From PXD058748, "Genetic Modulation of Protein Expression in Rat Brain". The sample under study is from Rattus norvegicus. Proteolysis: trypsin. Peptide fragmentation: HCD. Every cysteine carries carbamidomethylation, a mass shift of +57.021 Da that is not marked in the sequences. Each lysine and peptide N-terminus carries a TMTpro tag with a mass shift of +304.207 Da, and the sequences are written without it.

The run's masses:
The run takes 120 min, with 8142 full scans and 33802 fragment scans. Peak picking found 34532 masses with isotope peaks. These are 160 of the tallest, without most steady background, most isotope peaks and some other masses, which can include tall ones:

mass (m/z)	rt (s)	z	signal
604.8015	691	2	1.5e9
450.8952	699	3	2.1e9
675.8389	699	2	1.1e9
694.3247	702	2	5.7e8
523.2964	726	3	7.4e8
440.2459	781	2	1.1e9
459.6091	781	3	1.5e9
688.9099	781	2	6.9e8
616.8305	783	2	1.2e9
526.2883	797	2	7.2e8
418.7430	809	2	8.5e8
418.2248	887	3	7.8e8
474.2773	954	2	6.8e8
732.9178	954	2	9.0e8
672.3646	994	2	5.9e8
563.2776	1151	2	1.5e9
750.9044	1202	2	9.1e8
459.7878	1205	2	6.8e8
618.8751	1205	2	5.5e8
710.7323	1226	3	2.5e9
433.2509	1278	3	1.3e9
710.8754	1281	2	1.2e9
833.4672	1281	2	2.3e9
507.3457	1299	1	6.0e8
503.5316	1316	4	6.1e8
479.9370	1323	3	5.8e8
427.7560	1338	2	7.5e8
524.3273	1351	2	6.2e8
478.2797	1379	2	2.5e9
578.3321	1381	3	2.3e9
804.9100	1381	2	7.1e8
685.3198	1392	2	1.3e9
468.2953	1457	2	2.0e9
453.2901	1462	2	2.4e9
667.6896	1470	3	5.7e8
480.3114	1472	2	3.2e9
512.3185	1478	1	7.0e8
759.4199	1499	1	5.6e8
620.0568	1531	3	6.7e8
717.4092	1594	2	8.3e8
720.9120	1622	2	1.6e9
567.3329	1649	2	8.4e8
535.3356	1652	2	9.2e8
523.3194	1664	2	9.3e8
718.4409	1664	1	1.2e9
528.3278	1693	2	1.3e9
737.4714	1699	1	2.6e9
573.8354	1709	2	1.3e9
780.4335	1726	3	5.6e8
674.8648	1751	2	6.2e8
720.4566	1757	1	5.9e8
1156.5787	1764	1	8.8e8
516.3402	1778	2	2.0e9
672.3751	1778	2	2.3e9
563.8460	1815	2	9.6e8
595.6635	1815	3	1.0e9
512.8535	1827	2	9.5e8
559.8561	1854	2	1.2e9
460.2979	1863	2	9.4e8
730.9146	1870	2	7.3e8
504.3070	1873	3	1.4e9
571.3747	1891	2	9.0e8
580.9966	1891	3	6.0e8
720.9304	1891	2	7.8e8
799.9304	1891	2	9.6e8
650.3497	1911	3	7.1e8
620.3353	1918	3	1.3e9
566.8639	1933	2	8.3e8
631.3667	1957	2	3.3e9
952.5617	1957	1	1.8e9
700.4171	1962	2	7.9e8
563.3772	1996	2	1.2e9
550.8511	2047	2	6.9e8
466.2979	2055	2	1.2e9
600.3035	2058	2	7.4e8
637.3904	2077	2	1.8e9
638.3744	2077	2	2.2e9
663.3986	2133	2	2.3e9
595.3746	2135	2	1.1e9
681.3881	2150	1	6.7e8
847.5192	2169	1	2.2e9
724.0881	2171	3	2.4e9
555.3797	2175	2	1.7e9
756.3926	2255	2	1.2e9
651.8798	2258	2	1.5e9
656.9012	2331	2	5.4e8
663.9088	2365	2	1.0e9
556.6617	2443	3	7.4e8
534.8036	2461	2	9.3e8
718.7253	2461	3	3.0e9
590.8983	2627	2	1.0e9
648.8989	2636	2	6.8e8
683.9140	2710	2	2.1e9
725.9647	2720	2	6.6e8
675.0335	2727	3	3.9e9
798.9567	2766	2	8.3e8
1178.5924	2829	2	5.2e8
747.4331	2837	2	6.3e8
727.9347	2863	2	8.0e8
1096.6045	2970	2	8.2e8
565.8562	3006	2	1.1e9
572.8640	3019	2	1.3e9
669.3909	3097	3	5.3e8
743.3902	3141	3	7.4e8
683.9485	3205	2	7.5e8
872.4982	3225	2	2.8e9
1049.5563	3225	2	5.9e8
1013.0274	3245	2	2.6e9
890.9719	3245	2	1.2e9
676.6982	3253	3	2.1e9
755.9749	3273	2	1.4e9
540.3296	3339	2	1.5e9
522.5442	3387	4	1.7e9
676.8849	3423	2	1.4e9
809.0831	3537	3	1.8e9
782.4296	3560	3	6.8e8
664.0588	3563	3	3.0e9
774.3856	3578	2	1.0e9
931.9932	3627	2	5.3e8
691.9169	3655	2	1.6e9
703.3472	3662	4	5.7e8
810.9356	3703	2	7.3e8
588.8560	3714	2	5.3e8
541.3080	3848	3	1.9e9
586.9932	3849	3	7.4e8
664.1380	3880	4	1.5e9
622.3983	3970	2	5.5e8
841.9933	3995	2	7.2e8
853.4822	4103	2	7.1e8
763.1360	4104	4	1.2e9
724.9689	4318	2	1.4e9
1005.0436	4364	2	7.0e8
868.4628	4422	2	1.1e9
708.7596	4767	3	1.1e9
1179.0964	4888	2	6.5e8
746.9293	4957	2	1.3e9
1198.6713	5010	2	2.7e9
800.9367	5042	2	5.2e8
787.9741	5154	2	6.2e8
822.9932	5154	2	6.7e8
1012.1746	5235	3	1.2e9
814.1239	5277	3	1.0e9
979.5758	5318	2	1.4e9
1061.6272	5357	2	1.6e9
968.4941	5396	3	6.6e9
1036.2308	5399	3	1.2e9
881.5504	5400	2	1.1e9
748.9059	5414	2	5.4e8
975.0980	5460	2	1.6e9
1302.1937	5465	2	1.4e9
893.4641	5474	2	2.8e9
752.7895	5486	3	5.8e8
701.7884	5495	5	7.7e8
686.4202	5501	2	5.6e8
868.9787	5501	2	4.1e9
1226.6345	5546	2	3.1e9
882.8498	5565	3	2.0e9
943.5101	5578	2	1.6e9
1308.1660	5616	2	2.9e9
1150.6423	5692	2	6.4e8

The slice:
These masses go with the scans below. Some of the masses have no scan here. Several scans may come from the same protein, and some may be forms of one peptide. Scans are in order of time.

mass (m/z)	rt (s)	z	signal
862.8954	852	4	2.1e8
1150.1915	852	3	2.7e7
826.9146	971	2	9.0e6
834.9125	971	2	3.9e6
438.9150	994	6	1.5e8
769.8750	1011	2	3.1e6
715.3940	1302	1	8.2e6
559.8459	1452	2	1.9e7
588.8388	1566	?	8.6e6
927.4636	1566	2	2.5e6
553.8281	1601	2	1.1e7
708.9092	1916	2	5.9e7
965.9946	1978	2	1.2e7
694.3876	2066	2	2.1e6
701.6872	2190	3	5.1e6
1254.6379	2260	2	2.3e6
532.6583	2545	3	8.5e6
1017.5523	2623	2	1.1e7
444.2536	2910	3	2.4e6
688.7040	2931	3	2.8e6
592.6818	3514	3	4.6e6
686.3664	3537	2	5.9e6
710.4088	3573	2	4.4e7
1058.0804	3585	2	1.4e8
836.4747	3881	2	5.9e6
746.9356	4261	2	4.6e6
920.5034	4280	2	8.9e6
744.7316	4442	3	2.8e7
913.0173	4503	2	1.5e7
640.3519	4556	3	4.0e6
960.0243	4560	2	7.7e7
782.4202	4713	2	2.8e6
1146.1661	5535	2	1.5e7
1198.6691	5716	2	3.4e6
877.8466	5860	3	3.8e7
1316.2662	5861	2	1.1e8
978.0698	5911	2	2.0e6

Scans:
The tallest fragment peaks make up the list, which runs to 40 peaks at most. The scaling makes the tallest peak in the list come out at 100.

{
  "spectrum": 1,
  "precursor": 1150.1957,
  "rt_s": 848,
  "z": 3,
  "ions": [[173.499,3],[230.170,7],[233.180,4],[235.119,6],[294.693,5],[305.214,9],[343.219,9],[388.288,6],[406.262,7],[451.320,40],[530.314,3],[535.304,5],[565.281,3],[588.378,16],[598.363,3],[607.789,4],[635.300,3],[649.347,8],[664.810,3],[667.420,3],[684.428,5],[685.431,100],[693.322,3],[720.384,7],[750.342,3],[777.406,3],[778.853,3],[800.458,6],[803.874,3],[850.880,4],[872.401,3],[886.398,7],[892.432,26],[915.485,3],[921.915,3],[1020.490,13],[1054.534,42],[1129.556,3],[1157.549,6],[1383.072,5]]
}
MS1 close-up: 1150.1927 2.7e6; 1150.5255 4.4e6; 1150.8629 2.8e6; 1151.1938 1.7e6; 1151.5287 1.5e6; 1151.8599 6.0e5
Best candidate: TENAGDQHGGGGGGGSGAAGGGGGENYDDPHK
Probability correct: 99%
Protein: Heterogeneous nuclear ribonucleoprotein L (Hnrnpl, F1LQ48)
Matched peaks:
m/z 235.12: PH internal
m/z 294.69: y2++
m/z 305.21: cleaved tag
m/z 343.22: y3++
m/z 406.26: b1
m/z 451.32: y1
m/z 535.30: b2
m/z 588.38: y2
m/z 607.79: b9++
m/z 649.35: b3
m/z 664.81: b11++
m/z 667.42: y3-H2O
m/z 685.43: y3
m/z 693.32: b12++
m/z 720.38: b4
m/z 750.34: b14++
m/z 777.41: b5
m/z 778.85: b15++
m/z 800.46: y4
m/z 803.87: y13++
m/z 850.88: b17++
m/z 886.40: b18++
m/z 892.43: b6
m/z 915.49: y5
m/z 921.92: b19++
m/z 1020.49: b7
m/z 1129.56: a8
m/z 1157.55: b8

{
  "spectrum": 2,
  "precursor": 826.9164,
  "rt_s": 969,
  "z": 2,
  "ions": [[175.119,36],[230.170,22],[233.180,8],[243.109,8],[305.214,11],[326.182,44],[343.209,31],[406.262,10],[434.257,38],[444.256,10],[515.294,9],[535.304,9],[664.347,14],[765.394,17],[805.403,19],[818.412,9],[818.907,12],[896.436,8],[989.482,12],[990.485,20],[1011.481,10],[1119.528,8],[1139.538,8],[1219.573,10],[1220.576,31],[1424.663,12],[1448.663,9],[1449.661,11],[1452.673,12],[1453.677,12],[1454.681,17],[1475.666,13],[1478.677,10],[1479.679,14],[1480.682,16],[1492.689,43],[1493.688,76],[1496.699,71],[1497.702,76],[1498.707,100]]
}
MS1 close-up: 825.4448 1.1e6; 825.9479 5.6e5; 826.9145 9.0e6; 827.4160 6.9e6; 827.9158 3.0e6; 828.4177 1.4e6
Best candidate: ETETMNQATPAR
Probability correct: 99%
Protein: Calcium dependent secretion activator 2 (Cadps2, A0A8I6GDI0)
Matched peaks:
m/z 175.12: y1
m/z 305.21: cleaved tag
m/z 326.18: y3-NH3
m/z 343.21: y3
m/z 406.26: a1
m/z 434.26: b1
m/z 444.26: y4
m/z 515.29: y5
m/z 535.30: b2
m/z 664.35: b3
m/z 765.39: b4
m/z 896.44: b5
m/z 989.48: y9
m/z 1219.57: y11

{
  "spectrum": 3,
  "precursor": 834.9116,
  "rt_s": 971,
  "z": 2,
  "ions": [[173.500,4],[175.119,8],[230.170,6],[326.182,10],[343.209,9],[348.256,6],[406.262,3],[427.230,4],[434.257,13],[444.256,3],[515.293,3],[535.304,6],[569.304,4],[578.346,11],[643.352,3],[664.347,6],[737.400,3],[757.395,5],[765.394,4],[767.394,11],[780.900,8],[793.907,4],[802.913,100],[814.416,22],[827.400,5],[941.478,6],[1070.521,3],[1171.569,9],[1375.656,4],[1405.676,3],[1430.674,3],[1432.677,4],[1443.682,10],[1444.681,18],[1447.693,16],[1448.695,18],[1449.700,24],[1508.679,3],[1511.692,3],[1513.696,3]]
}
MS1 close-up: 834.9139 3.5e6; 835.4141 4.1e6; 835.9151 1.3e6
Against scan 2, the neutral mass is about 15.99 Da heavier. Recurring here: scan 2's b1, b2, b3, b4, y1, y3, y4 and y5.
Best candidate: ETETM[Oxidation]NQATPAR
Probability correct: 99%
Protein: Calcium dependent secretion activator 2 (Cadps2, A0A8I6GDI0)
Matched peaks:
m/z 175.12: y1
m/z 326.18: y3-NH3
m/z 343.21: y3
m/z 406.26: a1
m/z 427.23: y4-NH3
m/z 434.26: b1
m/z 444.26: y4
m/z 515.29: y5
m/z 535.30: b2
m/z 643.35: y6
m/z 664.35: b3
m/z 737.40: a4
m/z 757.40: y7
m/z 765.39: b4
m/z 802.91: p-CH4SO++
m/z 941.48: y9-CH4SO
m/z 1070.52: y10-CH4SO
m/z 1171.57: y11-CH4SO

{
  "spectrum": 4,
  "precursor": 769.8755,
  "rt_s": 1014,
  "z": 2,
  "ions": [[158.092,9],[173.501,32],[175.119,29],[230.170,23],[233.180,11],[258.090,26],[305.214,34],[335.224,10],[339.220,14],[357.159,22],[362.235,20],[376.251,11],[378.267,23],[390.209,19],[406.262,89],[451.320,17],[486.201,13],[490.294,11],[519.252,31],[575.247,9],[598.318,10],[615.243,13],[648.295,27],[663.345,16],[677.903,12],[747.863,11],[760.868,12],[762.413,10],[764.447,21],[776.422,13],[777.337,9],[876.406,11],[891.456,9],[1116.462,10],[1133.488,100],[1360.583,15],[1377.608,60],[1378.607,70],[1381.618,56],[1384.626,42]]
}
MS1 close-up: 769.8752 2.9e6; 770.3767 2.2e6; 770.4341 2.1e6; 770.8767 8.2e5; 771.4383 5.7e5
Best candidate: TPCVEEEQSR
Probability correct: 99%
Protein: non-specific serine/threonine protein kinase (Ttbk1, A0A8I5ZQS3)
Matched peaks:
m/z 158.09: y1-NH3
m/z 175.12: y1
m/z 258.09: PC internal
m/z 305.21: cleaved tag
m/z 357.16: PCV internal
m/z 378.27: a1
m/z 390.21: y3
m/z 406.26: b1
m/z 486.20: PCVE internal
m/z 519.25: y4
m/z 615.24: PCVEE internal
m/z 648.30: y5
m/z 663.35: b3
m/z 760.87: p-H2O++
m/z 762.41: b4
m/z 777.34: y6
m/z 876.41: y7
m/z 891.46: b5
m/z 1116.46: y9-NH3
m/z 1133.49: y9

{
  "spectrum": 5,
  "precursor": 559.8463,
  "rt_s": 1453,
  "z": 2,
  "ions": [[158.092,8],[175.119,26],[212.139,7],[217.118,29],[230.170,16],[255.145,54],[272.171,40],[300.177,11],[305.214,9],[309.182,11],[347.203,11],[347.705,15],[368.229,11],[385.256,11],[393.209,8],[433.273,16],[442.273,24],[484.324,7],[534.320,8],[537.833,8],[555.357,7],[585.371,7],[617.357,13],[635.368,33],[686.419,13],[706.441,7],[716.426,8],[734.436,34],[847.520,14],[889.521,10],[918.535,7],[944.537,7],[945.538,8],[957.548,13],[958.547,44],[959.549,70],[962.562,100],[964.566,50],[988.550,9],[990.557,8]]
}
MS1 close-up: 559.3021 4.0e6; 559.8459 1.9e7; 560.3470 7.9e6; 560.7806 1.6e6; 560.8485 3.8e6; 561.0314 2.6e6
Best candidate: QTTVLPR
Probability correct: 99%
Protein: MAP7 domain-containing protein 2 (Map7d2, D4A4L4)
Matched peaks:
m/z 158.09: y1-NH3
m/z 175.12: y1
m/z 255.15: y2-NH3
m/z 272.17: y2
m/z 305.21: cleaved tag
m/z 368.23: y3-NH3
m/z 385.26: y3
m/z 433.27: b1
m/z 484.32: y4
m/z 534.32: b2
m/z 585.37: y5
m/z 617.36: b3-H2O
m/z 635.37: b3
m/z 686.42: y6
m/z 706.44: a4
m/z 716.43: b4-H2O
m/z 734.44: b4
m/z 847.52: b5

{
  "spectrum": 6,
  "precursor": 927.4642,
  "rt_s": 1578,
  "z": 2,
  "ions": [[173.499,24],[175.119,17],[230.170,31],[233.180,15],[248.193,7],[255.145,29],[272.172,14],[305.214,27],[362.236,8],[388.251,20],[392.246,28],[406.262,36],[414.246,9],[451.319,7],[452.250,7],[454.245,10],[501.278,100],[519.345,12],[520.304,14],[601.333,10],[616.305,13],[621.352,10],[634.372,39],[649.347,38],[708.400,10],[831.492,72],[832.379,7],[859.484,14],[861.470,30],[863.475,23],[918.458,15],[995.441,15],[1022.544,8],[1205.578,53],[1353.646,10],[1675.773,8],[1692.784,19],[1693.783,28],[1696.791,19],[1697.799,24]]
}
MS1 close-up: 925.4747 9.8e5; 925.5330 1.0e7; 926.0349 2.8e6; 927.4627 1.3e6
Best candidate: SQEPIYSEDSAAPR
Probability correct: 99%
Protein: SZT2 subunit of KICSTOR complex (Szt2, D3ZUQ8)
Matched peaks:
m/z 175.12: y1
m/z 255.15: y2-NH3
m/z 272.17: y2
m/z 305.21: cleaved tag
m/z 392.25: b1
m/z 414.25: y4
m/z 501.28: y5
m/z 520.30: b2
m/z 616.31: y6
m/z 621.35: a3
m/z 649.35: b3
m/z 831.49: a5
m/z 832.38: y8
m/z 859.48: b5
m/z 918.46: p-H2O++
m/z 995.44: y9
m/z 1022.54: b6
m/z 1205.58: y11
m/z 1353.65: b9

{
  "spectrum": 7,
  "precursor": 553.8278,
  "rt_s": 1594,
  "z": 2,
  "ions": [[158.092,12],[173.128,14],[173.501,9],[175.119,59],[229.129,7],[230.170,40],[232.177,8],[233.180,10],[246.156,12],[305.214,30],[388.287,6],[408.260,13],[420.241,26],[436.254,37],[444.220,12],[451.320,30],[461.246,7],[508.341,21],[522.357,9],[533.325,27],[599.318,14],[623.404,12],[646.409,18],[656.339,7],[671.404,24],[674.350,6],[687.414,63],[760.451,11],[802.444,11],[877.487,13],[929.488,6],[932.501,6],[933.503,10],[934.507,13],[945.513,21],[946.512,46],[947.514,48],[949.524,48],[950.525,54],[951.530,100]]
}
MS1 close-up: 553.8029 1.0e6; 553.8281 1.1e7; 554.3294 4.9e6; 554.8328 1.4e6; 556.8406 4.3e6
Best candidate: DIINTAR
Probability correct: 99%
Protein: Selenocysteine lyase (Scly, Q68FT9)
Matched peaks:
m/z 158.09: y1-NH3
m/z 175.12: y1
m/z 229.13: y2-NH3
m/z 246.16: y2
m/z 305.21: cleaved tag
m/z 420.24: b1
m/z 444.22: y4-NH3
m/z 461.25: y4
m/z 533.33: b2
m/z 646.41: b3
m/z 687.41: y6
m/z 760.45: b4

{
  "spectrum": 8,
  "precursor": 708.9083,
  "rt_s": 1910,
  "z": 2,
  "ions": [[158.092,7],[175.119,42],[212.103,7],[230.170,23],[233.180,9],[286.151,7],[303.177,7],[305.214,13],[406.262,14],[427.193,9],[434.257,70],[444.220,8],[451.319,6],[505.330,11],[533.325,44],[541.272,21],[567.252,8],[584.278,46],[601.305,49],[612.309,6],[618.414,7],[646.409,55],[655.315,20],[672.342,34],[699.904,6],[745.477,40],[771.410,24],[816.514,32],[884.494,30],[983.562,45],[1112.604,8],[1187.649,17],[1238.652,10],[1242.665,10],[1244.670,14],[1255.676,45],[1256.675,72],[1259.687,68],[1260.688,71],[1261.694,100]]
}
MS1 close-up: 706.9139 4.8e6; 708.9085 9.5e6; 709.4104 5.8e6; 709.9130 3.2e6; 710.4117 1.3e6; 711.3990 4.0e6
Best candidate: EVLVAPGGSQR
Probability correct: 99%
Protein: Calcium dependent secretion activator 2 (Cadps2, A0A8I6GDI0)
Matched peaks:
m/z 158.09: y1-NH3
m/z 175.12: y1
m/z 212.10: PGG internal
m/z 286.15: y2-NH3
m/z 303.18: y2
m/z 305.21: cleaved tag
m/z 406.26: a1
m/z 427.19: PGGSQ internal
m/z 434.26: b1
m/z 505.33: a2
m/z 533.33: b2
m/z 584.28: y6-NH3
m/z 601.31: y6
m/z 618.41: a3
m/z 646.41: b3
m/z 655.32: y7-NH3
m/z 672.34: y7
m/z 699.90: p-H2O++
m/z 745.48: b4
m/z 771.41: y8
m/z 816.51: b5
m/z 884.49: y9
m/z 983.56: y10

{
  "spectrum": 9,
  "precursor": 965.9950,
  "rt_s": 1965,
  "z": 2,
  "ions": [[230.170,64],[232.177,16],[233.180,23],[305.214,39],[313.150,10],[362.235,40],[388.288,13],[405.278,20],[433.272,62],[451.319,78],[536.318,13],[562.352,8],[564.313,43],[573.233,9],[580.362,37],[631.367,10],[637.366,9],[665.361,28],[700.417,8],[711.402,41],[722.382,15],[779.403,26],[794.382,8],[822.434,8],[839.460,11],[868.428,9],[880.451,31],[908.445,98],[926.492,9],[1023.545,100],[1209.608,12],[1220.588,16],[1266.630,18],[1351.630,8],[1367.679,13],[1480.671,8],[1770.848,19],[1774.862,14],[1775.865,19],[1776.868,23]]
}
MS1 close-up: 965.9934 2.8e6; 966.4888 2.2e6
Best candidate: GAMTGGEPSQMEK
Probability correct: 99%
Protein: MAP7 domain-containing protein 2 (Map7d2, D4A4L4)
Matched peaks:
m/z 305.21: cleaved tag
m/z 313.15: PSQ internal
m/z 362.24: b1
m/z 405.28: a2
m/z 433.27: b2
m/z 451.32: y1
m/z 536.32: a3
m/z 562.35: y2-H2O
m/z 564.31: b3
m/z 573.23: PSQME internal
m/z 580.36: y2
m/z 637.37: a4
m/z 665.36: b4
m/z 711.40: y3
m/z 722.38: b5
m/z 779.40: b6
m/z 822.43: y4-NH3
m/z 839.46: y4
m/z 880.45: a7
m/z 908.45: b7
m/z 926.49: y5
m/z 1023.55: y6
m/z 1209.61: y8
m/z 1220.59: b10
m/z 1266.63: y9
m/z 1351.63: b11
m/z 1367.68: y10
m/z 1480.67: b12

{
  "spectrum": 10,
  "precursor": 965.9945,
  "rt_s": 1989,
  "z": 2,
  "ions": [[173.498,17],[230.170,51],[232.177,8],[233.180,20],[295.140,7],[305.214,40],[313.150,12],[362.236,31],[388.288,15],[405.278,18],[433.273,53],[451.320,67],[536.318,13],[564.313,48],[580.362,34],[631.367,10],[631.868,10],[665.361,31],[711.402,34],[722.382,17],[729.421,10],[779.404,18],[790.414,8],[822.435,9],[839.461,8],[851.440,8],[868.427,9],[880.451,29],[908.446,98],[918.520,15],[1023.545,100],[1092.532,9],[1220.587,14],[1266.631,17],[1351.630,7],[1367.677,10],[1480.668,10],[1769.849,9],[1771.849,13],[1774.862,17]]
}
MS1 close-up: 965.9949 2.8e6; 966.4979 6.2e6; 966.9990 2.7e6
Same precursor as scan 9 and at about the same time. Shared peaks include that scan's b12, y1, y2, y3, y4, y6, y9 and y10.
Best candidate: GAMTGGEPSQMEK
Probability correct: 99%
Protein: MAP7 domain-containing protein 2 (Map7d2, D4A4L4)
Matched peaks:
m/z 295.14: PSQ-H2O internal
m/z 305.21: cleaved tag
m/z 313.15: PSQ internal
m/z 362.24: b1
m/z 405.28: a2
m/z 433.27: b2
m/z 451.32: y1
m/z 536.32: a3
m/z 564.31: b3
m/z 580.36: y2
m/z 665.36: b4
m/z 711.40: y3
m/z 722.38: b5
m/z 779.40: b6
m/z 822.44: y4-NH3
m/z 839.46: y4
m/z 880.45: a7
m/z 908.45: b7
m/z 1023.55: y6
m/z 1092.53: b9
m/z 1220.59: b10
m/z 1266.63: y9
m/z 1351.63: b11
m/z 1367.68: y10
m/z 1480.67: b12

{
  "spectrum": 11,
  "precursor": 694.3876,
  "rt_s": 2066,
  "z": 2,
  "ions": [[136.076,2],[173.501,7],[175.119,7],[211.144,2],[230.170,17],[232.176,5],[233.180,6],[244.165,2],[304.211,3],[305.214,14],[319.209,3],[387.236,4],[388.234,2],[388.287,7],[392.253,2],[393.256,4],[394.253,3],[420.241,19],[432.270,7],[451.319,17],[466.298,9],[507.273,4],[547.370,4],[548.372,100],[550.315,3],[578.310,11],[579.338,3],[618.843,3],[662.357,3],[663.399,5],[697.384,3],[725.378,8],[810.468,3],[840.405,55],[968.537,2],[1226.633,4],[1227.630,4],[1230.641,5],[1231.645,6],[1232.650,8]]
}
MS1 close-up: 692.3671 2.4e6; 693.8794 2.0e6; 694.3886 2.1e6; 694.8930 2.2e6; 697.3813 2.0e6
Best candidate: DSAFDPK
Probability correct: 99%
Protein: Myosin light chain 4 (Myl4, P17209)
Matched peaks:
m/z 305.21: cleaved tag
m/z 420.24: b1
m/z 451.32: y1
m/z 507.27: b2
m/z 548.37: y2
m/z 550.32: a3
m/z 578.31: b3
m/z 663.40: y3
m/z 697.38: a4
m/z 725.38: b4
m/z 810.47: y4
m/z 840.41: b5
m/z 968.54: y6

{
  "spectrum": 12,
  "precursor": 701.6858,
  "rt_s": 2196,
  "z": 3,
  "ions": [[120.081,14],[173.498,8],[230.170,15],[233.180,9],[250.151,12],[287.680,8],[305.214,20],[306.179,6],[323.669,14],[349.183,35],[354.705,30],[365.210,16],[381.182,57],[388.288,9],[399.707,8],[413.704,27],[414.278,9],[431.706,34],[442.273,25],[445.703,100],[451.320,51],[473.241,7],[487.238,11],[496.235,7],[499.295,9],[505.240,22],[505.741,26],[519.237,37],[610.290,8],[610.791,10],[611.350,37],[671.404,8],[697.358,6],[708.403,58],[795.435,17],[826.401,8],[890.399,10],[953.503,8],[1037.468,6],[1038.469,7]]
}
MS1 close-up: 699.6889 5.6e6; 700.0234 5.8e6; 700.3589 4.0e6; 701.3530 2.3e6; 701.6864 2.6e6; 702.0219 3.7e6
Best candidate: HGM[Oxidation]DEFISASPCK
Probability correct: 99%
Protein: Calcium dependent secretion activator 2 (Cadps2, A0A8I6GDI0)
Matched peaks:
m/z 120.08: immonium F
m/z 250.15: b2++
m/z 305.21: cleaved tag
m/z 306.18: y2++
m/z 323.67: b3++
m/z 354.71: y3++
m/z 381.18: b4++
m/z 414.28: a1
m/z 442.27: b1
m/z 445.70: b5++
m/z 451.32: y1
m/z 499.30: b2
m/z 519.24: b6++
m/z 610.29: b8-H2O++
m/z 610.79: b8-H2O++ 13C
m/z 611.35: y2
m/z 697.36: b4-CH4SO
m/z 708.40: y3
m/z 795.44: y4
m/z 826.40: b5-CH4SO
m/z 890.40: b5
m/z 953.50: y6
m/z 1037.47: b6
m/z 1038.47: b6 13C

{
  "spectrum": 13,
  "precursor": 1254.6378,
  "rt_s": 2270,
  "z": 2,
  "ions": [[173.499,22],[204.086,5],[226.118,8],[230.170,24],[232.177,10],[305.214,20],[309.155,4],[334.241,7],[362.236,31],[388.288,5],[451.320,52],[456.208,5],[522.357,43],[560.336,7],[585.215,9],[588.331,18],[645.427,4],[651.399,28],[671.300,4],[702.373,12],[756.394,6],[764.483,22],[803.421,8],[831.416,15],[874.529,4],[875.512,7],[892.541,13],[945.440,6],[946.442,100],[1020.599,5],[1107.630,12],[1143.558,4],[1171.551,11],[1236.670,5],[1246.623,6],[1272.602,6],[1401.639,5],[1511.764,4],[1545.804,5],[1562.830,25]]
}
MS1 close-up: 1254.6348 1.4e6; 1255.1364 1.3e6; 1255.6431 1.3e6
Best candidate: GPENEDPQTESQQLEAK
Probability correct: 99%
Protein: BAG family molecular chaperone regulator 3 (Bag3, A6IA08)
Matched peaks:
m/z 226.12: PQ internal
m/z 305.21: cleaved tag
m/z 334.24: a1
m/z 362.24: b1
m/z 451.32: y1
m/z 456.21: PQTE internal
m/z 522.36: y2
m/z 560.34: a3
m/z 585.22: PENED internal
m/z 588.33: b3
m/z 651.40: y3
m/z 671.30: PQTESQ internal
m/z 702.37: b4
m/z 764.48: y4
m/z 803.42: a5
m/z 831.42: b5
m/z 874.53: y5-H2O
m/z 875.51: y5-NH3
m/z 892.54: y5
m/z 946.44: b6
m/z 1020.60: y6
m/z 1107.63: y7
m/z 1143.56: a8
m/z 1171.55: b8
m/z 1236.67: y8
m/z 1272.60: b9
m/z 1401.64: b10
m/z 1545.80: y11-NH3
m/z 1562.83: y11

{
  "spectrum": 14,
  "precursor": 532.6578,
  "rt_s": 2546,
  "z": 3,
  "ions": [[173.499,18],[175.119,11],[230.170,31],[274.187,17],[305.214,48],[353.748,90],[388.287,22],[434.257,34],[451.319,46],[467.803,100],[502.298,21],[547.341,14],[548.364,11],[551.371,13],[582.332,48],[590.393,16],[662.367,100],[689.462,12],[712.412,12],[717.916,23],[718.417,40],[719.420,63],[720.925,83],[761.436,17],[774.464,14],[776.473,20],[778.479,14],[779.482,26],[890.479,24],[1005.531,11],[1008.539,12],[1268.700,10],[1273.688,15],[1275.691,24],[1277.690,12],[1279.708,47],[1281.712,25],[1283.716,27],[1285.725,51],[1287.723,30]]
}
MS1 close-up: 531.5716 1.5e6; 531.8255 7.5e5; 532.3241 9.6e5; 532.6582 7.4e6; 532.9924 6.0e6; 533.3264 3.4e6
Best candidate: EIDVEVRK
Probability correct: 99%
Protein: Pyruvate dehydrogenase E1 component subunit alpha, somatic form, mitochondrial (Pdha1, P26284)
Matched peaks:
m/z 305.21: cleaved tag
m/z 353.75: y3++
m/z 434.26: b1
m/z 451.32: y1
m/z 467.80: y5++
m/z 547.34: b2
m/z 590.39: y2-NH3
m/z 662.37: b3
m/z 689.46: y3-NH3
m/z 761.44: b4
m/z 890.48: b5

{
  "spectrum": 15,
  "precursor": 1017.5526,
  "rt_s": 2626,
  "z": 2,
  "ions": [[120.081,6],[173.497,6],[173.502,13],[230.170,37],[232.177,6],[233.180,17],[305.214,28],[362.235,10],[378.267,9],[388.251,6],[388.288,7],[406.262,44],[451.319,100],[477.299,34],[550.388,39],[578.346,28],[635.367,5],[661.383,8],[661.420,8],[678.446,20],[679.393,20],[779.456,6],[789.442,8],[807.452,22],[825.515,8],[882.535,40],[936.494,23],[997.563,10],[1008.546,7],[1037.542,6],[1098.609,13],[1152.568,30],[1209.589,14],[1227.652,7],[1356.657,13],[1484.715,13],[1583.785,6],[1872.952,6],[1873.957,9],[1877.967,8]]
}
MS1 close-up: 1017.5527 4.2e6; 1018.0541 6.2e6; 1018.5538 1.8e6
Best candidate: TATTQETDGFQVK
Probability correct: 99%
Protein: SWI/SNF related, matrix associated, actin dependent regulator of chromatin, subfamily d, member 1 (Smarcd1, D3ZBS9)
Matched peaks:
m/z 120.08: immonium F
m/z 305.21: cleaved tag
m/z 378.27: a1
m/z 406.26: b1
m/z 451.32: y1
m/z 477.30: b2
m/z 550.39: y2
m/z 578.35: b3
m/z 661.38: b4-H2O
m/z 661.42: y3-NH3
m/z 678.45: y3
m/z 679.39: b4
m/z 779.46: a5
m/z 789.44: b5-H2O
m/z 807.45: b5
m/z 825.52: y4
m/z 882.54: y5
m/z 936.49: b6
m/z 997.56: y6
m/z 1008.55: p-H2O++
m/z 1037.54: b7
m/z 1098.61: y7
m/z 1152.57: b8
m/z 1209.59: b9
m/z 1227.65: y8
m/z 1356.66: b10
m/z 1484.72: b11
m/z 1583.79: b12

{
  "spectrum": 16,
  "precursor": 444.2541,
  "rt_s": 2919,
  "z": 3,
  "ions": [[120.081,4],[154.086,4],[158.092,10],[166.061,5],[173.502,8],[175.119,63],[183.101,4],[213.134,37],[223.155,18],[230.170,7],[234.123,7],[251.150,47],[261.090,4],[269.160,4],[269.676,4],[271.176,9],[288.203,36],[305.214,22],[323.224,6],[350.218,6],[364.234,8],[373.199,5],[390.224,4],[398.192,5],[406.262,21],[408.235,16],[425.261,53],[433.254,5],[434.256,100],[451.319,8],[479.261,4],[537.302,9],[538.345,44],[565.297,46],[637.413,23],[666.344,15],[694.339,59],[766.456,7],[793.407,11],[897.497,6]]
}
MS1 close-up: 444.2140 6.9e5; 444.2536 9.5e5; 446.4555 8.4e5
Best candidate: EMEVLHLR
Probability correct: 99%
Protein: Fibroblast growth factor receptor 1 (Fgfr1, Q04589)
Matched peaks:
m/z 158.09: y1-NH3
m/z 175.12: y1
m/z 213.13: y3++
m/z 223.16: LH-CO internal
m/z 251.15: LH internal
m/z 261.09: ME internal
m/z 269.68: y4++
m/z 271.18: y2-NH3
m/z 288.20: y2
m/z 305.21: cleaved tag
m/z 350.22: VLH internal
m/z 364.23: LHL internal
m/z 406.26: a1
m/z 408.24: y3-NH3
m/z 425.26: y3
m/z 434.26: b1
m/z 479.26: EVLH internal
m/z 537.30: a2
m/z 538.35: y4
m/z 565.30: b2
m/z 637.41: y5
m/z 666.34: a3
m/z 694.34: b3
m/z 766.46: y6
m/z 793.41: b4
m/z 897.50: y7

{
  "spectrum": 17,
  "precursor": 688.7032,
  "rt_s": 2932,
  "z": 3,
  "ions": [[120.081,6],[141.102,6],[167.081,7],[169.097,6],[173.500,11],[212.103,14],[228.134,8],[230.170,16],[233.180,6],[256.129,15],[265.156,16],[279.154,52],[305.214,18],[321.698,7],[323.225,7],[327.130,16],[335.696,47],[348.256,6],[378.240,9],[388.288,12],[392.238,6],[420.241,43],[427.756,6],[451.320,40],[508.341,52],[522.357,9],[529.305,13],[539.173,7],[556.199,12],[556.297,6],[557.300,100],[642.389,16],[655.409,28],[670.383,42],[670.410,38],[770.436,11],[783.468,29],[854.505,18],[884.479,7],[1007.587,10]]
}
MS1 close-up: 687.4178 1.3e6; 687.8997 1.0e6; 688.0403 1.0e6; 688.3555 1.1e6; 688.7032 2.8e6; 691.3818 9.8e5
Best candidate: DHLIAPNDNDFGK
Probability correct: 99%
Protein: Zinc finger CCCH type containing 7 A (Zc3h7a, D3ZP12)
Matched peaks:
m/z 120.08: immonium F
m/z 141.10: AP-CO internal
m/z 169.10: AP internal
m/z 212.10: PN internal
m/z 279.15: b2++
m/z 305.21: cleaved tag
m/z 327.13: PND internal
m/z 335.70: b3++
m/z 392.24: b4++
m/z 420.24: b1
m/z 427.76: b5++
m/z 451.32: y1
m/z 508.34: y2
m/z 529.31: a2
m/z 556.20: PNDND internal
m/z 557.30: b2
m/z 642.39: a3
m/z 655.41: y3
m/z 670.38: b3
m/z 770.44: y4
m/z 783.47: b4
m/z 854.51: b5
m/z 884.48: y5

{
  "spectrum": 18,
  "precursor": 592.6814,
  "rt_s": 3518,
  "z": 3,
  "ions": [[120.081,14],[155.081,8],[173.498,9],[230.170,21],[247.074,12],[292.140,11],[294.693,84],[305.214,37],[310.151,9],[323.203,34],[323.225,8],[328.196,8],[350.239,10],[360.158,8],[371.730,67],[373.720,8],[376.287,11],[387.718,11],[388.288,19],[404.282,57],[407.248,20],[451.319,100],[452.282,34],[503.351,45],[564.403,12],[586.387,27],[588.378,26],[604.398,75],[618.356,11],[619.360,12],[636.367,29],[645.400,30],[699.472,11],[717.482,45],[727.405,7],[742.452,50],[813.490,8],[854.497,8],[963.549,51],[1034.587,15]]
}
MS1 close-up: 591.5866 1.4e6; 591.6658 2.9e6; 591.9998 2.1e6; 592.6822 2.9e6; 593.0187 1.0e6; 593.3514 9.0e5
Best candidate: VVTLMDAPGHK
Probability correct: 99%
Protein: HBS1-like protein (Hbs1l, Q6AXM7)
Matched peaks:
m/z 155.08: PG internal
m/z 247.07: MD internal
m/z 292.14: PGH internal
m/z 294.69: y2++
m/z 305.21: cleaved tag
m/z 323.20: y3++
m/z 360.16: LMD internal
m/z 371.73: y4++
m/z 376.29: a1
m/z 404.28: b1
m/z 407.25: y5++
m/z 451.32: y1
m/z 503.35: b2
m/z 586.39: b3-H2O
m/z 588.38: y2
m/z 604.40: b3
m/z 645.40: y3
m/z 699.47: b4-H2O
m/z 717.48: b4
m/z 742.45: y4
m/z 813.49: y5
m/z 963.55: b6
m/z 1034.59: b7

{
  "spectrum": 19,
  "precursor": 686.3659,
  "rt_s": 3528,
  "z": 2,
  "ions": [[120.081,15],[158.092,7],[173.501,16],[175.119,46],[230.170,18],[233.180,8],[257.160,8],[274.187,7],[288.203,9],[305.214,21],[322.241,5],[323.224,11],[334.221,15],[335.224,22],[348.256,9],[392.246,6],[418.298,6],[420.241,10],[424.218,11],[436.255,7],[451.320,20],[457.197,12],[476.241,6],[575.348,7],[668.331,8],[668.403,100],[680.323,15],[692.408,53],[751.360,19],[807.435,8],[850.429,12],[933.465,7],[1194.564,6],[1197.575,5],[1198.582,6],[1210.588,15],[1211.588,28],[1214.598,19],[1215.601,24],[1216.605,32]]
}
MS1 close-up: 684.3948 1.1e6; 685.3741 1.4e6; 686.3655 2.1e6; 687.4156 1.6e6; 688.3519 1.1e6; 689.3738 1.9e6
Best candidate: MEDAVTFVR
Probability correct: 99%
Protein: FAST kinase domain-containing protein 2, mitochondrial (Fastkd2, Q5M7V7)
Matched peaks:
m/z 120.08: immonium F
m/z 158.09: y1-NH3
m/z 175.12: y1
m/z 257.16: y2-NH3
m/z 274.19: y2
m/z 305.21: cleaved tag
m/z 436.26: b1
m/z 680.32: b3
m/z 692.41: y6
m/z 751.36: b4
m/z 807.44: y7
m/z 850.43: b5
m/z 933.47: b6-H2O

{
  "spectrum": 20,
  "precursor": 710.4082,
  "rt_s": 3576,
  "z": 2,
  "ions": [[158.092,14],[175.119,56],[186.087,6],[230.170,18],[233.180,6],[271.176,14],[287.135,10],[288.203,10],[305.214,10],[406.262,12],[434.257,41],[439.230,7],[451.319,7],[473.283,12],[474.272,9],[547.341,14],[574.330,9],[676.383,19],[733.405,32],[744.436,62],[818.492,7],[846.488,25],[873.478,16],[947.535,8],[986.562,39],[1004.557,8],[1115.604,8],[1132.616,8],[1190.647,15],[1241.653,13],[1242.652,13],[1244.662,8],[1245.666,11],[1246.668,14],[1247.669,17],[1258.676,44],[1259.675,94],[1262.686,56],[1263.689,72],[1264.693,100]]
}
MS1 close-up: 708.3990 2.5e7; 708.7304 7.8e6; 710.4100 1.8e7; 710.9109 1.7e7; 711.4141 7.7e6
Best candidate: ELEGLTGQLR
Probability correct: 99%
Protein: Golgin subfamily A member 2 (Golga2, Q62839)
Matched peaks:
m/z 158.09: y1-NH3
m/z 175.12: y1
m/z 186.09: GQ internal
m/z 271.18: y2-NH3
m/z 287.14: TGQ internal
m/z 288.20: y2
m/z 305.21: cleaved tag
m/z 406.26: a1
m/z 434.26: b1
m/z 473.28: y4
m/z 547.34: b2
m/z 574.33: y5
m/z 676.38: b3
m/z 733.41: b4
m/z 744.44: y7
m/z 818.49: a5
m/z 846.49: b5
m/z 873.48: y8
m/z 947.54: b6
m/z 986.56: y9
m/z 1004.56: b7
m/z 1132.62: b8

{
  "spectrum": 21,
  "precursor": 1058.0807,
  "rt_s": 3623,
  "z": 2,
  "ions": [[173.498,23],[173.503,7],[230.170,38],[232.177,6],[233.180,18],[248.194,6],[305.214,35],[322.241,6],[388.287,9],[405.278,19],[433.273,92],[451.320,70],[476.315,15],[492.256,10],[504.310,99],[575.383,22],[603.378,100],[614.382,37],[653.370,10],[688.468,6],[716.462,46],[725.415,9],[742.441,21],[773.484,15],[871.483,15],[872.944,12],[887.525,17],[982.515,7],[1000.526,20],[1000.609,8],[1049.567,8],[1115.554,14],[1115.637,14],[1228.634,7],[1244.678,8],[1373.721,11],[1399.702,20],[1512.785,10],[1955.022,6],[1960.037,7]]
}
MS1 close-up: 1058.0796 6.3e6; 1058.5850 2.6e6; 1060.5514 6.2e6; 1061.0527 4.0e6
Best candidate: QAVIGNLDEEQYK
Probability correct: 99%
Protein: SBF1/SBF2 domain-containing protein (6430548M08Rikl, A6IZL7)
Matched peaks:
m/z 305.21: cleaved tag
m/z 405.28: a1
m/z 433.27: b1
m/z 451.32: y1
m/z 476.32: a2
m/z 504.31: b2
m/z 575.38: a3
m/z 603.38: b3
m/z 614.38: y2
m/z 688.47: a4
m/z 716.46: b4
m/z 725.42: y3-NH3
m/z 742.44: y3
m/z 773.48: b5
m/z 871.48: y4
m/z 887.53: b6
m/z 982.52: y5-H2O
m/z 1000.53: y5
m/z 1000.61: b7
m/z 1049.57: p-NH3++
m/z 1115.55: y6
m/z 1115.64: b8
m/z 1228.63: y7
m/z 1244.68: b9
m/z 1373.72: b10
m/z 1399.70: y9
m/z 1512.79: y10

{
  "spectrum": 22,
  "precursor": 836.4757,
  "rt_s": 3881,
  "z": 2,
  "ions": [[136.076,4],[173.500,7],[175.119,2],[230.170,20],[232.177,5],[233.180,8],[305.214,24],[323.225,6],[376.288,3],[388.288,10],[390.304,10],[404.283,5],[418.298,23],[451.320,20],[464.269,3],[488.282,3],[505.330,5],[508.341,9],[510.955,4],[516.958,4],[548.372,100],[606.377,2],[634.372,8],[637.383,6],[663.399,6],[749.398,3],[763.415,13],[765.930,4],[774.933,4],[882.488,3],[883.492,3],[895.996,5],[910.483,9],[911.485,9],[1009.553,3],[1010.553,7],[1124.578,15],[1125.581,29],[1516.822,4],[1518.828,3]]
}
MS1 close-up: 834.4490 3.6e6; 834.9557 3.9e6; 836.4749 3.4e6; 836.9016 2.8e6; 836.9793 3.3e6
Best candidate: LSEEFVDPK
Probability correct: 99%
Protein: Vang-like protein 2 (Vangl2, P84889)
Matched peaks:
m/z 305.21: cleaved tag
m/z 390.30: a1
m/z 418.30: b1
m/z 451.32: y1
m/z 505.33: b2
m/z 548.37: y2
m/z 606.38: a3
m/z 634.37: b3
m/z 663.40: y3
m/z 763.42: b4
m/z 882.49: a5
m/z 910.48: b5
m/z 911.49: b5 13C
m/z 1009.55: b6
m/z 1124.58: b7

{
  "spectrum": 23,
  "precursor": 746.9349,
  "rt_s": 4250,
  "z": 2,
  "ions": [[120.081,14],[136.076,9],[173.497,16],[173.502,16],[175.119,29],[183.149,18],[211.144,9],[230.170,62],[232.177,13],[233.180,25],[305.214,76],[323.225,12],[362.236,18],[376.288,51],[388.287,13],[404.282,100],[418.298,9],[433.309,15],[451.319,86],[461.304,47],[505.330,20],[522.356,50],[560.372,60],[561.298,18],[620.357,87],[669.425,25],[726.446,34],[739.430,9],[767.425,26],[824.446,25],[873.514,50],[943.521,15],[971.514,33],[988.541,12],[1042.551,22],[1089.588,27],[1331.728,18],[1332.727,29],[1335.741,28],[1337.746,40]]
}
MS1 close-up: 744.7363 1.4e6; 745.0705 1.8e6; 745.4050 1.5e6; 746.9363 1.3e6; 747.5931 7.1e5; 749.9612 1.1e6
Best candidate: ISDFGFAK
Probability correct: 99%
Protein: Testis-specific serine/threonine-protein kinase 4 (Tssk4, A6KH28)
Matched peaks:
m/z 120.08: immonium F
m/z 305.21: cleaved tag
m/z 418.30: b1
m/z 433.31: y1-H2O
m/z 451.32: y1
m/z 505.33: b2
m/z 522.36: y2
m/z 620.36: b3
m/z 669.43: y3
m/z 726.45: y4
m/z 739.43: a4
m/z 767.43: b4
m/z 824.45: b5
m/z 873.51: y5
m/z 943.52: a6
m/z 971.51: b6
m/z 988.54: y6
m/z 1042.55: b7

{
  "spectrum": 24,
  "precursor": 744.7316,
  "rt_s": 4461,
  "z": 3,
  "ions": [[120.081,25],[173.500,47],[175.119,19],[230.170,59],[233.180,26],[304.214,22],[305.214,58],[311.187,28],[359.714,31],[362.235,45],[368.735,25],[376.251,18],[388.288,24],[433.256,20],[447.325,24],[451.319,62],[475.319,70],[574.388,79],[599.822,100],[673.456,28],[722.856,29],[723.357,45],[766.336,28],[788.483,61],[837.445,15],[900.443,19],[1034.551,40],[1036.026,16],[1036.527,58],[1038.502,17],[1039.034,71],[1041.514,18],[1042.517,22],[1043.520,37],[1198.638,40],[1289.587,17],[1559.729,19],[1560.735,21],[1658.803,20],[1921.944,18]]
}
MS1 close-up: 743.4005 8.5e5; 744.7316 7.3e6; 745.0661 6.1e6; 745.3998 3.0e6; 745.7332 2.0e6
Best candidate: GLVVDMDGFEEERK
Probability correct: 99%
Protein: Alanine--tRNA ligase, cytoplasmic (Aars1, P50475)
Matched peaks:
m/z 120.08: immonium F
m/z 304.21: y2++
m/z 305.21: cleaved tag
m/z 362.24: b1
m/z 368.74: y3++
m/z 433.26: y4++
m/z 447.33: a2
m/z 451.32: y1
m/z 475.32: b2
m/z 574.39: b3
m/z 599.82: y7++
m/z 673.46: b4
m/z 722.86: y9++
m/z 723.36: y9++ 13C
m/z 788.48: b5
m/z 1034.55: b7
m/z 1198.64: y7
m/z 1559.73: y10
m/z 1560.74: y10 13C
m/z 1658.80: y11

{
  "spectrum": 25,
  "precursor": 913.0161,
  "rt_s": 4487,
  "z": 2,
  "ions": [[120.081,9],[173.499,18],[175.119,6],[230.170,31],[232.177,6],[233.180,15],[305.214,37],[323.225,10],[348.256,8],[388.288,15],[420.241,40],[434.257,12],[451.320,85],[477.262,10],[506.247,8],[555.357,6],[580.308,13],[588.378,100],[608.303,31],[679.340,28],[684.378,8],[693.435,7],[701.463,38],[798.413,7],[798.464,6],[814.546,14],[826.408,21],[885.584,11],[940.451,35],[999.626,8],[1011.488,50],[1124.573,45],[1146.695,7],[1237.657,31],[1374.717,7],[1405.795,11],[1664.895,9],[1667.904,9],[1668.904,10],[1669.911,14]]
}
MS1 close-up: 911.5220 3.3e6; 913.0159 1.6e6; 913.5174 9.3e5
Best candidate: DGMAFNALIHK
Probability correct: 99%
Protein: Spectrin beta chain (Sptbn1, A6JQC5)
Matched peaks:
m/z 120.08: immonium F
m/z 305.21: cleaved tag
m/z 420.24: b1
m/z 451.32: y1
m/z 477.26: b2
m/z 580.31: a3
m/z 588.38: y2
m/z 608.30: b3
m/z 679.34: b4
m/z 701.46: y3
m/z 798.41: a5
m/z 814.55: y4
m/z 826.41: b5
m/z 885.58: y5
m/z 940.45: b6
m/z 999.63: y6
m/z 1011.49: b7
m/z 1124.57: b8
m/z 1146.70: y7
m/z 1237.66: b9
m/z 1374.72: b10
m/z 1405.80: y10

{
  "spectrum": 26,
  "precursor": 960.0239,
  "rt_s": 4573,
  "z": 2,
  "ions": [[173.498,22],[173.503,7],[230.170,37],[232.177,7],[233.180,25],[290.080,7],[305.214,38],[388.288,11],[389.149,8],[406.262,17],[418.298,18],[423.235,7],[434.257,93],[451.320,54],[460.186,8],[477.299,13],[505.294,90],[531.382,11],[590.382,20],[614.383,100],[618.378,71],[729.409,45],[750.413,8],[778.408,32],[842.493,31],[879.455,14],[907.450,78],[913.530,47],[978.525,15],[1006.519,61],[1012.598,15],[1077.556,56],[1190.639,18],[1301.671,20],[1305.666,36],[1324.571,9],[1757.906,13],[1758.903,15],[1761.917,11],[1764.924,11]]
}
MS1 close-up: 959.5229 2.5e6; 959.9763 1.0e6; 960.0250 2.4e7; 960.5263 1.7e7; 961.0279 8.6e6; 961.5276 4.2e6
Best candidate: EAICEVALDYK
Probability correct: 99%
Protein: Spectrin beta chain (Sptbn1, A6JQC5)
Matched peaks:
m/z 290.08: CE internal
m/z 305.21: cleaved tag
m/z 389.15: CEV internal
m/z 406.26: a1
m/z 434.26: b1
m/z 451.32: y1
m/z 460.19: CEVA internal
m/z 477.30: a2
m/z 505.29: b2
m/z 590.38: a3
m/z 614.38: y2
m/z 618.38: b3
m/z 729.41: y3
m/z 750.41: a4
m/z 778.41: b4
m/z 842.49: y4
m/z 879.46: a5
m/z 907.45: b5
m/z 913.53: y5
m/z 978.53: a6
m/z 1006.52: b6
m/z 1012.60: y6
m/z 1077.56: b7
m/z 1190.64: b8
m/z 1301.67: y8
m/z 1305.67: b9

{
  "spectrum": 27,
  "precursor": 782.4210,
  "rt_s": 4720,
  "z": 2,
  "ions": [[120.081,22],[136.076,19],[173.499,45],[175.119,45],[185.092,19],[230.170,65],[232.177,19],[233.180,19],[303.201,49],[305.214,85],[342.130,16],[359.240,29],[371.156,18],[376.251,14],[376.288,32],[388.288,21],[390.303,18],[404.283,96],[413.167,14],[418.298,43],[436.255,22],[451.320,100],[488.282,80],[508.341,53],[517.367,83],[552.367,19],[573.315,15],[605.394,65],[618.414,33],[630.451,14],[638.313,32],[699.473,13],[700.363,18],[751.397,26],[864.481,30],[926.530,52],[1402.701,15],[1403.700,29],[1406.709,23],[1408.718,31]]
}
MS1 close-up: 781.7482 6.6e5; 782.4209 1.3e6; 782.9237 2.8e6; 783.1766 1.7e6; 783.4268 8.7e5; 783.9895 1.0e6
Best candidate: MSDLIPDEALR
Probability correct: 99%
Protein: E3 SUMO-protein ligase NSE2 (Nsmce2, Q4V8A0)
Matched peaks:
m/z 175.12: y1
m/z 305.21: cleaved tag
m/z 342.13: PDE internal
m/z 359.24: y3
m/z 413.17: PDEA internal
m/z 436.26: b1
m/z 488.28: y4
m/z 638.31: b3
m/z 700.36: y6
m/z 751.40: b4
m/z 864.48: b5
m/z 926.53: y8

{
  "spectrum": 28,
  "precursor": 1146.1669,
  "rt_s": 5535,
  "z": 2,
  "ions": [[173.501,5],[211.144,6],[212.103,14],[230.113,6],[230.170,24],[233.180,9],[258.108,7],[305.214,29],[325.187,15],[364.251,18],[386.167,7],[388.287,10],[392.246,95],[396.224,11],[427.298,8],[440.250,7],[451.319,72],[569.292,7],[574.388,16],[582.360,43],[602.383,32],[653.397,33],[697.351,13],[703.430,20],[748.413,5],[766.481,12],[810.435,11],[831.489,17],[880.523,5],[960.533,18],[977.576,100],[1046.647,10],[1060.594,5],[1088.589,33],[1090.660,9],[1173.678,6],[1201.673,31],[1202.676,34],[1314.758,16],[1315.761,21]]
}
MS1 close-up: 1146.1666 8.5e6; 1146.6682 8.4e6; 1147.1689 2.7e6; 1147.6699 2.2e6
Best candidate: SPLTQEQLIPNLAMK
Probability correct: 99%
Protein: E3 ubiquitin-protein ligase CHIP (Stub1, A6HD62)
Matched peaks:
m/z 211.14: PL internal
m/z 212.10: PN internal
m/z 230.11: TQ internal
m/z 258.11: QE internal
m/z 305.21: cleaved tag
m/z 325.19: IPN internal
m/z 364.25: a1
m/z 386.17: QEQ internal
m/z 392.25: b1
m/z 396.22: PNLA internal
m/z 440.25: PLTQ internal
m/z 451.32: y1
m/z 569.29: PLTQE internal
m/z 574.39: a3
m/z 582.36: y2
m/z 602.38: b3
m/z 653.40: y3
m/z 697.35: PLTQEQ internal
m/z 703.43: b4
m/z 766.48: y4
m/z 831.49: b5
m/z 880.52: y5
m/z 960.53: b6
m/z 977.58: y6
m/z 1060.59: a7
m/z 1088.59: b7
m/z 1090.66: y7
m/z 1173.68: a8
m/z 1201.67: b8
m/z 1202.68: b8 13C
m/z 1314.76: b9
m/z 1315.76: b9 13C

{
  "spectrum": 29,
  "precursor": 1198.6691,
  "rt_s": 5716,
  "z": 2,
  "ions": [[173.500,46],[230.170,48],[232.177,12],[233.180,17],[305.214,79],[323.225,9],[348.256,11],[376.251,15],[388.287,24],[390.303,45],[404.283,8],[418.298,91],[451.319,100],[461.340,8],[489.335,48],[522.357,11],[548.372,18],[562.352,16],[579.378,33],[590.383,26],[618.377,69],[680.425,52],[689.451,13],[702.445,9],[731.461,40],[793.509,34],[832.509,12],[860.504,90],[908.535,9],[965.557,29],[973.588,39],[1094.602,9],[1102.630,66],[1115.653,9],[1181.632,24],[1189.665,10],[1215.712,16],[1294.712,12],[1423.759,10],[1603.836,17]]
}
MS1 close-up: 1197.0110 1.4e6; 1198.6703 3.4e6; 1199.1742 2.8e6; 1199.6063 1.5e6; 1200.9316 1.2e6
Best candidate: LAELELELSEGDITQK
Probability correct: 99%
Protein: Disco-interacting protein 2 homolog C (Dip2c, D3ZZB0)
Matched peaks:
m/z 305.21: cleaved tag
m/z 390.30: a1
m/z 418.30: b1
m/z 451.32: y1
m/z 461.34: a2
m/z 489.34: b2
m/z 562.35: y2-NH3
m/z 579.38: y2
m/z 590.38: a3
m/z 618.38: b3
m/z 680.43: y3
m/z 731.46: b4
m/z 793.51: y4
m/z 832.51: a5
m/z 860.50: b5
m/z 908.54: y5
m/z 965.56: y6
m/z 973.59: b6
m/z 1094.60: y7
m/z 1102.63: b7
m/z 1181.63: y8
m/z 1189.67: p-H2O++
m/z 1215.71: b8
m/z 1294.71: y9
m/z 1423.76: y10
m/z 1603.84: b12

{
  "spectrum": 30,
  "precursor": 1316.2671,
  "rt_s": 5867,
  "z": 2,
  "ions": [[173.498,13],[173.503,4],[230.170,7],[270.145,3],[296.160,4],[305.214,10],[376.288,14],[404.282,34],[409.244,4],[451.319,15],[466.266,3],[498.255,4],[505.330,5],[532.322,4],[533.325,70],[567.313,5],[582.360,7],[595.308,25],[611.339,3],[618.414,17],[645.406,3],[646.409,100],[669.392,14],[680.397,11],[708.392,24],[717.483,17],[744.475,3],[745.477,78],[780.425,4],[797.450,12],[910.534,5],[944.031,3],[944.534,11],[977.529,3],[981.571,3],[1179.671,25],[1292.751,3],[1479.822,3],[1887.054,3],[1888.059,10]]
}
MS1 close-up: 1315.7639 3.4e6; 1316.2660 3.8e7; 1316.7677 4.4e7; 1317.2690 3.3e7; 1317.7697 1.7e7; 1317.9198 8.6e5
Best candidate: VELVPPTLGEIPTAIQSMK
Probability correct: 99%
Protein: ATP synthase F(0) complex subunit g, mitochondrial (Atp5mg, Q6PDU7)
Matched peaks:
m/z 270.15: PTA internal
m/z 296.16: PPT internal
m/z 305.21: cleaved tag
m/z 376.29: a1
m/z 404.28: b1
m/z 409.24: PPTL internal
m/z 451.32: y1
m/z 466.27: PPTLG internal
m/z 498.26: PTLGE internal
m/z 505.33: a2
m/z 533.33: b2
m/z 582.36: y2
m/z 595.31: PPTLGE internal
m/z 611.34: PTLGEI internal
m/z 618.41: a3
m/z 646.41: b3
m/z 669.39: y3
m/z 717.48: a4
m/z 745.48: b4
m/z 780.43: y4-NH3
m/z 797.45: y4
m/z 910.53: y5
m/z 944.03: y15++
m/z 981.57: y6
m/z 1179.67: y8
m/z 1292.75: y9
m/z 1887.05: y15

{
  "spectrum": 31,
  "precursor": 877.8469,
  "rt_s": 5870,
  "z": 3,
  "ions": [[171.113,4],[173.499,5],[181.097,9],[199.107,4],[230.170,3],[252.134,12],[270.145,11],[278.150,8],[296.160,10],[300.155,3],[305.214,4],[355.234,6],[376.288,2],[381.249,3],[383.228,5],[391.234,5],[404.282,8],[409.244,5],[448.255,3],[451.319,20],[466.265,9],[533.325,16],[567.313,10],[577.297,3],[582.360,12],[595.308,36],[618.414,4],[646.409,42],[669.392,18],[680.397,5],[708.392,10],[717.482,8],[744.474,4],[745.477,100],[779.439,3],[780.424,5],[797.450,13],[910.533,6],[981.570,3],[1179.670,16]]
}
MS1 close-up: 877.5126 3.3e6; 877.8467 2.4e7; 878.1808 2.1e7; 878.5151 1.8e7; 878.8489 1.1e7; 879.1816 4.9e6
The same neutral mass as scan 30, in a different charge state and at about the same time. Shared peaks include scan 30's b4, y1, y2, y3, y4, y5, y6 and y8.
Best candidate: VELVPPTLGEIPTAIQSMK
Probability correct: 99%
Protein: ATP synthase F(0) complex subunit g, mitochondrial (Atp5mg, Q6PDU7)
Matched peaks:
m/z 171.11: LG internal
m/z 181.10: PT-H2O internal
m/z 199.11: PT internal
m/z 252.13: PTA-H2O internal
m/z 270.15: PTA internal
m/z 278.15: PPT-H2O internal
m/z 296.16: PPT internal
m/z 300.16: LGE internal
m/z 305.21: cleaved tag
m/z 376.29: a1
m/z 383.23: IPTA internal
m/z 404.28: b1
m/z 409.24: PPTL internal
m/z 451.32: y1
m/z 466.27: PPTLG internal
m/z 533.33: b2
m/z 582.36: y2
m/z 595.31: PPTLGE internal
m/z 618.41: a3
m/z 646.41: b3
m/z 669.39: y3
m/z 717.48: a4
m/z 745.48: b4
m/z 779.44: y4-H2O
m/z 780.42: y4-NH3
m/z 797.45: y4
m/z 910.53: y5
m/z 981.57: y6
m/z 1179.67: y8

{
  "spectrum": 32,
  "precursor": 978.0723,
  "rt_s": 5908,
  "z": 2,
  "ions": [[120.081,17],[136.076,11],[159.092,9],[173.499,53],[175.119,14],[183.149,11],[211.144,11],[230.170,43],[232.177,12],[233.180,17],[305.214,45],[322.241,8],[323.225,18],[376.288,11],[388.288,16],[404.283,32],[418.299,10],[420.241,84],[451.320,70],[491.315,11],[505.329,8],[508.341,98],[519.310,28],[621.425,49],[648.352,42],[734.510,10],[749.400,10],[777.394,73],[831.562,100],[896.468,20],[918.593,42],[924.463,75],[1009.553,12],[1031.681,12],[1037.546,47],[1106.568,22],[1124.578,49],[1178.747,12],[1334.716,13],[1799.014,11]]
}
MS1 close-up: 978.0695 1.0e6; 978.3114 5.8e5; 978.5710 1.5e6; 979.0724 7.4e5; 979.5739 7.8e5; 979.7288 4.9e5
Best candidate: DVEEFLSPLLGK
Probability correct: 99%
Protein: Large ribosomal subunit protein mL49 (Mrpl49, A0A8I6AG94)
Matched peaks:
m/z 120.08: immonium F
m/z 183.15: PL-CO internal
m/z 211.14: PL internal
m/z 305.21: cleaved tag
m/z 420.24: b1
m/z 451.32: y1
m/z 491.32: a2
m/z 508.34: y2
m/z 519.31: b2
m/z 621.43: y3
m/z 648.35: b3
m/z 734.51: y4
m/z 749.40: a4
m/z 777.39: b4
m/z 831.56: y5
m/z 896.47: a5
m/z 918.59: y6
m/z 924.46: b5
m/z 1009.55: a6
m/z 1031.68: y7
m/z 1037.55: b6
m/z 1106.57: b7-H2O
m/z 1124.58: b7
m/z 1178.75: y8
m/z 1334.72: b9

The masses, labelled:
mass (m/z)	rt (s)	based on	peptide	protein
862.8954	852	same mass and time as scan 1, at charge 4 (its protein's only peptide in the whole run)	TENAGDQHGGGGGGGSGAAGGGGGENYDDPHK	Hnrnpl (rests on one peptide)
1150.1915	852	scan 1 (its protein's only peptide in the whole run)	TENAGDQHGGGGGGGSGAAGGGGGENYDDPHK	Hnrnpl (rests on one peptide)
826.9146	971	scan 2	ETETMNQATPAR	Cadps2
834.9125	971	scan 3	ETETM[Oxidation]NQATPAR	Cadps2
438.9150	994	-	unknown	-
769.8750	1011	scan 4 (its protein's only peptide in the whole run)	TPCVEEEQSR	Ttbk1 (rests on one peptide)
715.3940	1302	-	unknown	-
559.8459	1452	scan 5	QTTVLPR	Map7d2
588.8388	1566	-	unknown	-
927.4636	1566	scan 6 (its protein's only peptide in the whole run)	SQEPIYSEDSAAPR	Szt2 (rests on one peptide)
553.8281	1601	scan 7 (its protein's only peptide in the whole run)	DIINTAR	Scly (rests on one peptide)
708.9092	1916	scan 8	EVLVAPGGSQR	Cadps2
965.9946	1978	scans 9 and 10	GAMTGGEPSQMEK	Map7d2
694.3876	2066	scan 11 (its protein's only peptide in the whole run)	DSAFDPK	Myl4 (rests on one peptide)
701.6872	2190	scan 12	HGM[Oxidation]DEFISASPCK	Cadps2
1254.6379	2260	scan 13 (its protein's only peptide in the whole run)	GPENEDPQTESQQLEAK	Bag3 (rests on one peptide)
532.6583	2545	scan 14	EIDVEVRK	Pdha1
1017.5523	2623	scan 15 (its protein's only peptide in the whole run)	TATTQETDGFQVK	Smarcd1 (rests on one peptide)
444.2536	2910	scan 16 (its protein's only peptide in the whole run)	EMEVLHLR	Fgfr1 (rests on one peptide)
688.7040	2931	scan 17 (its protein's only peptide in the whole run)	DHLIAPNDNDFGK	Zc3h7a (rests on one peptide)
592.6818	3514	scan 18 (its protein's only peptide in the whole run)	VVTLMDAPGHK	Hbs1l (rests on one peptide)
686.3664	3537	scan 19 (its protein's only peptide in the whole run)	MEDAVTFVR	Fastkd2 (rests on one peptide)
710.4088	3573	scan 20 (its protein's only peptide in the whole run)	ELEGLTGQLR	Golga2 (rests on one peptide)
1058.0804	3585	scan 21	QAVIGNLDEEQYK	SBF1/SBF2 domain-containing protein (A6IZL7)
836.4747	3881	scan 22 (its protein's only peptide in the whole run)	LSEEFVDPK	Vangl2 (rests on one peptide)
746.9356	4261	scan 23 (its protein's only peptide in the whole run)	ISDFGFAK	Tssk4 (rests on one peptide)
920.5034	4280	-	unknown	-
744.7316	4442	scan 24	GLVVDMDGFEEERK	Aars1
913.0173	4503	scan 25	DGMAFNALIHK	Sptbn1
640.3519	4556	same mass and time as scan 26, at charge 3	EAICEVALDYK	Sptbn1
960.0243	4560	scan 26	EAICEVALDYK	Sptbn1
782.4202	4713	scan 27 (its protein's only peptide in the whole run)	MSDLIPDEALR	Nsmce2 (rests on one peptide)
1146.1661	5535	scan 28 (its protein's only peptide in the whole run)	SPLTQEQLIPNLAMK	Stub1 (rests on one peptide)
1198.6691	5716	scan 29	LAELELELSEGDITQK	Dip2c
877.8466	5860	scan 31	VELVPPTLGEIPTAIQSMK	Atp5mg
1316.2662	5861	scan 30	VELVPPTLGEIPTAIQSMK	Atp5mg
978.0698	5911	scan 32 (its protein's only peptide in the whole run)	DVEEFLSPLLGK	Mrpl49 (rests on one peptide)

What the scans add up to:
- Scans 2, 3, 8 and 12: 3 peptides of Calcium dependent secretion activator 2 (Cadps2, A0A8I6GDI0). These scans cover residues 21-31, 632-644 and 835-846 of its 1307 residues.
- Scans 5, 9 and 10: 2 peptides of MAP7 domain-containing protein 2 (Map7d2, D4A4L4). These scans cover residues 270-282 and 376-382 of its 763 residues.
- Scans 25 and 26: 2 peptides of Spectrin beta chain (Sptbn1, A6JQC5). These scans cover residues 204-214 and 2258-2268 of its 2363 residues.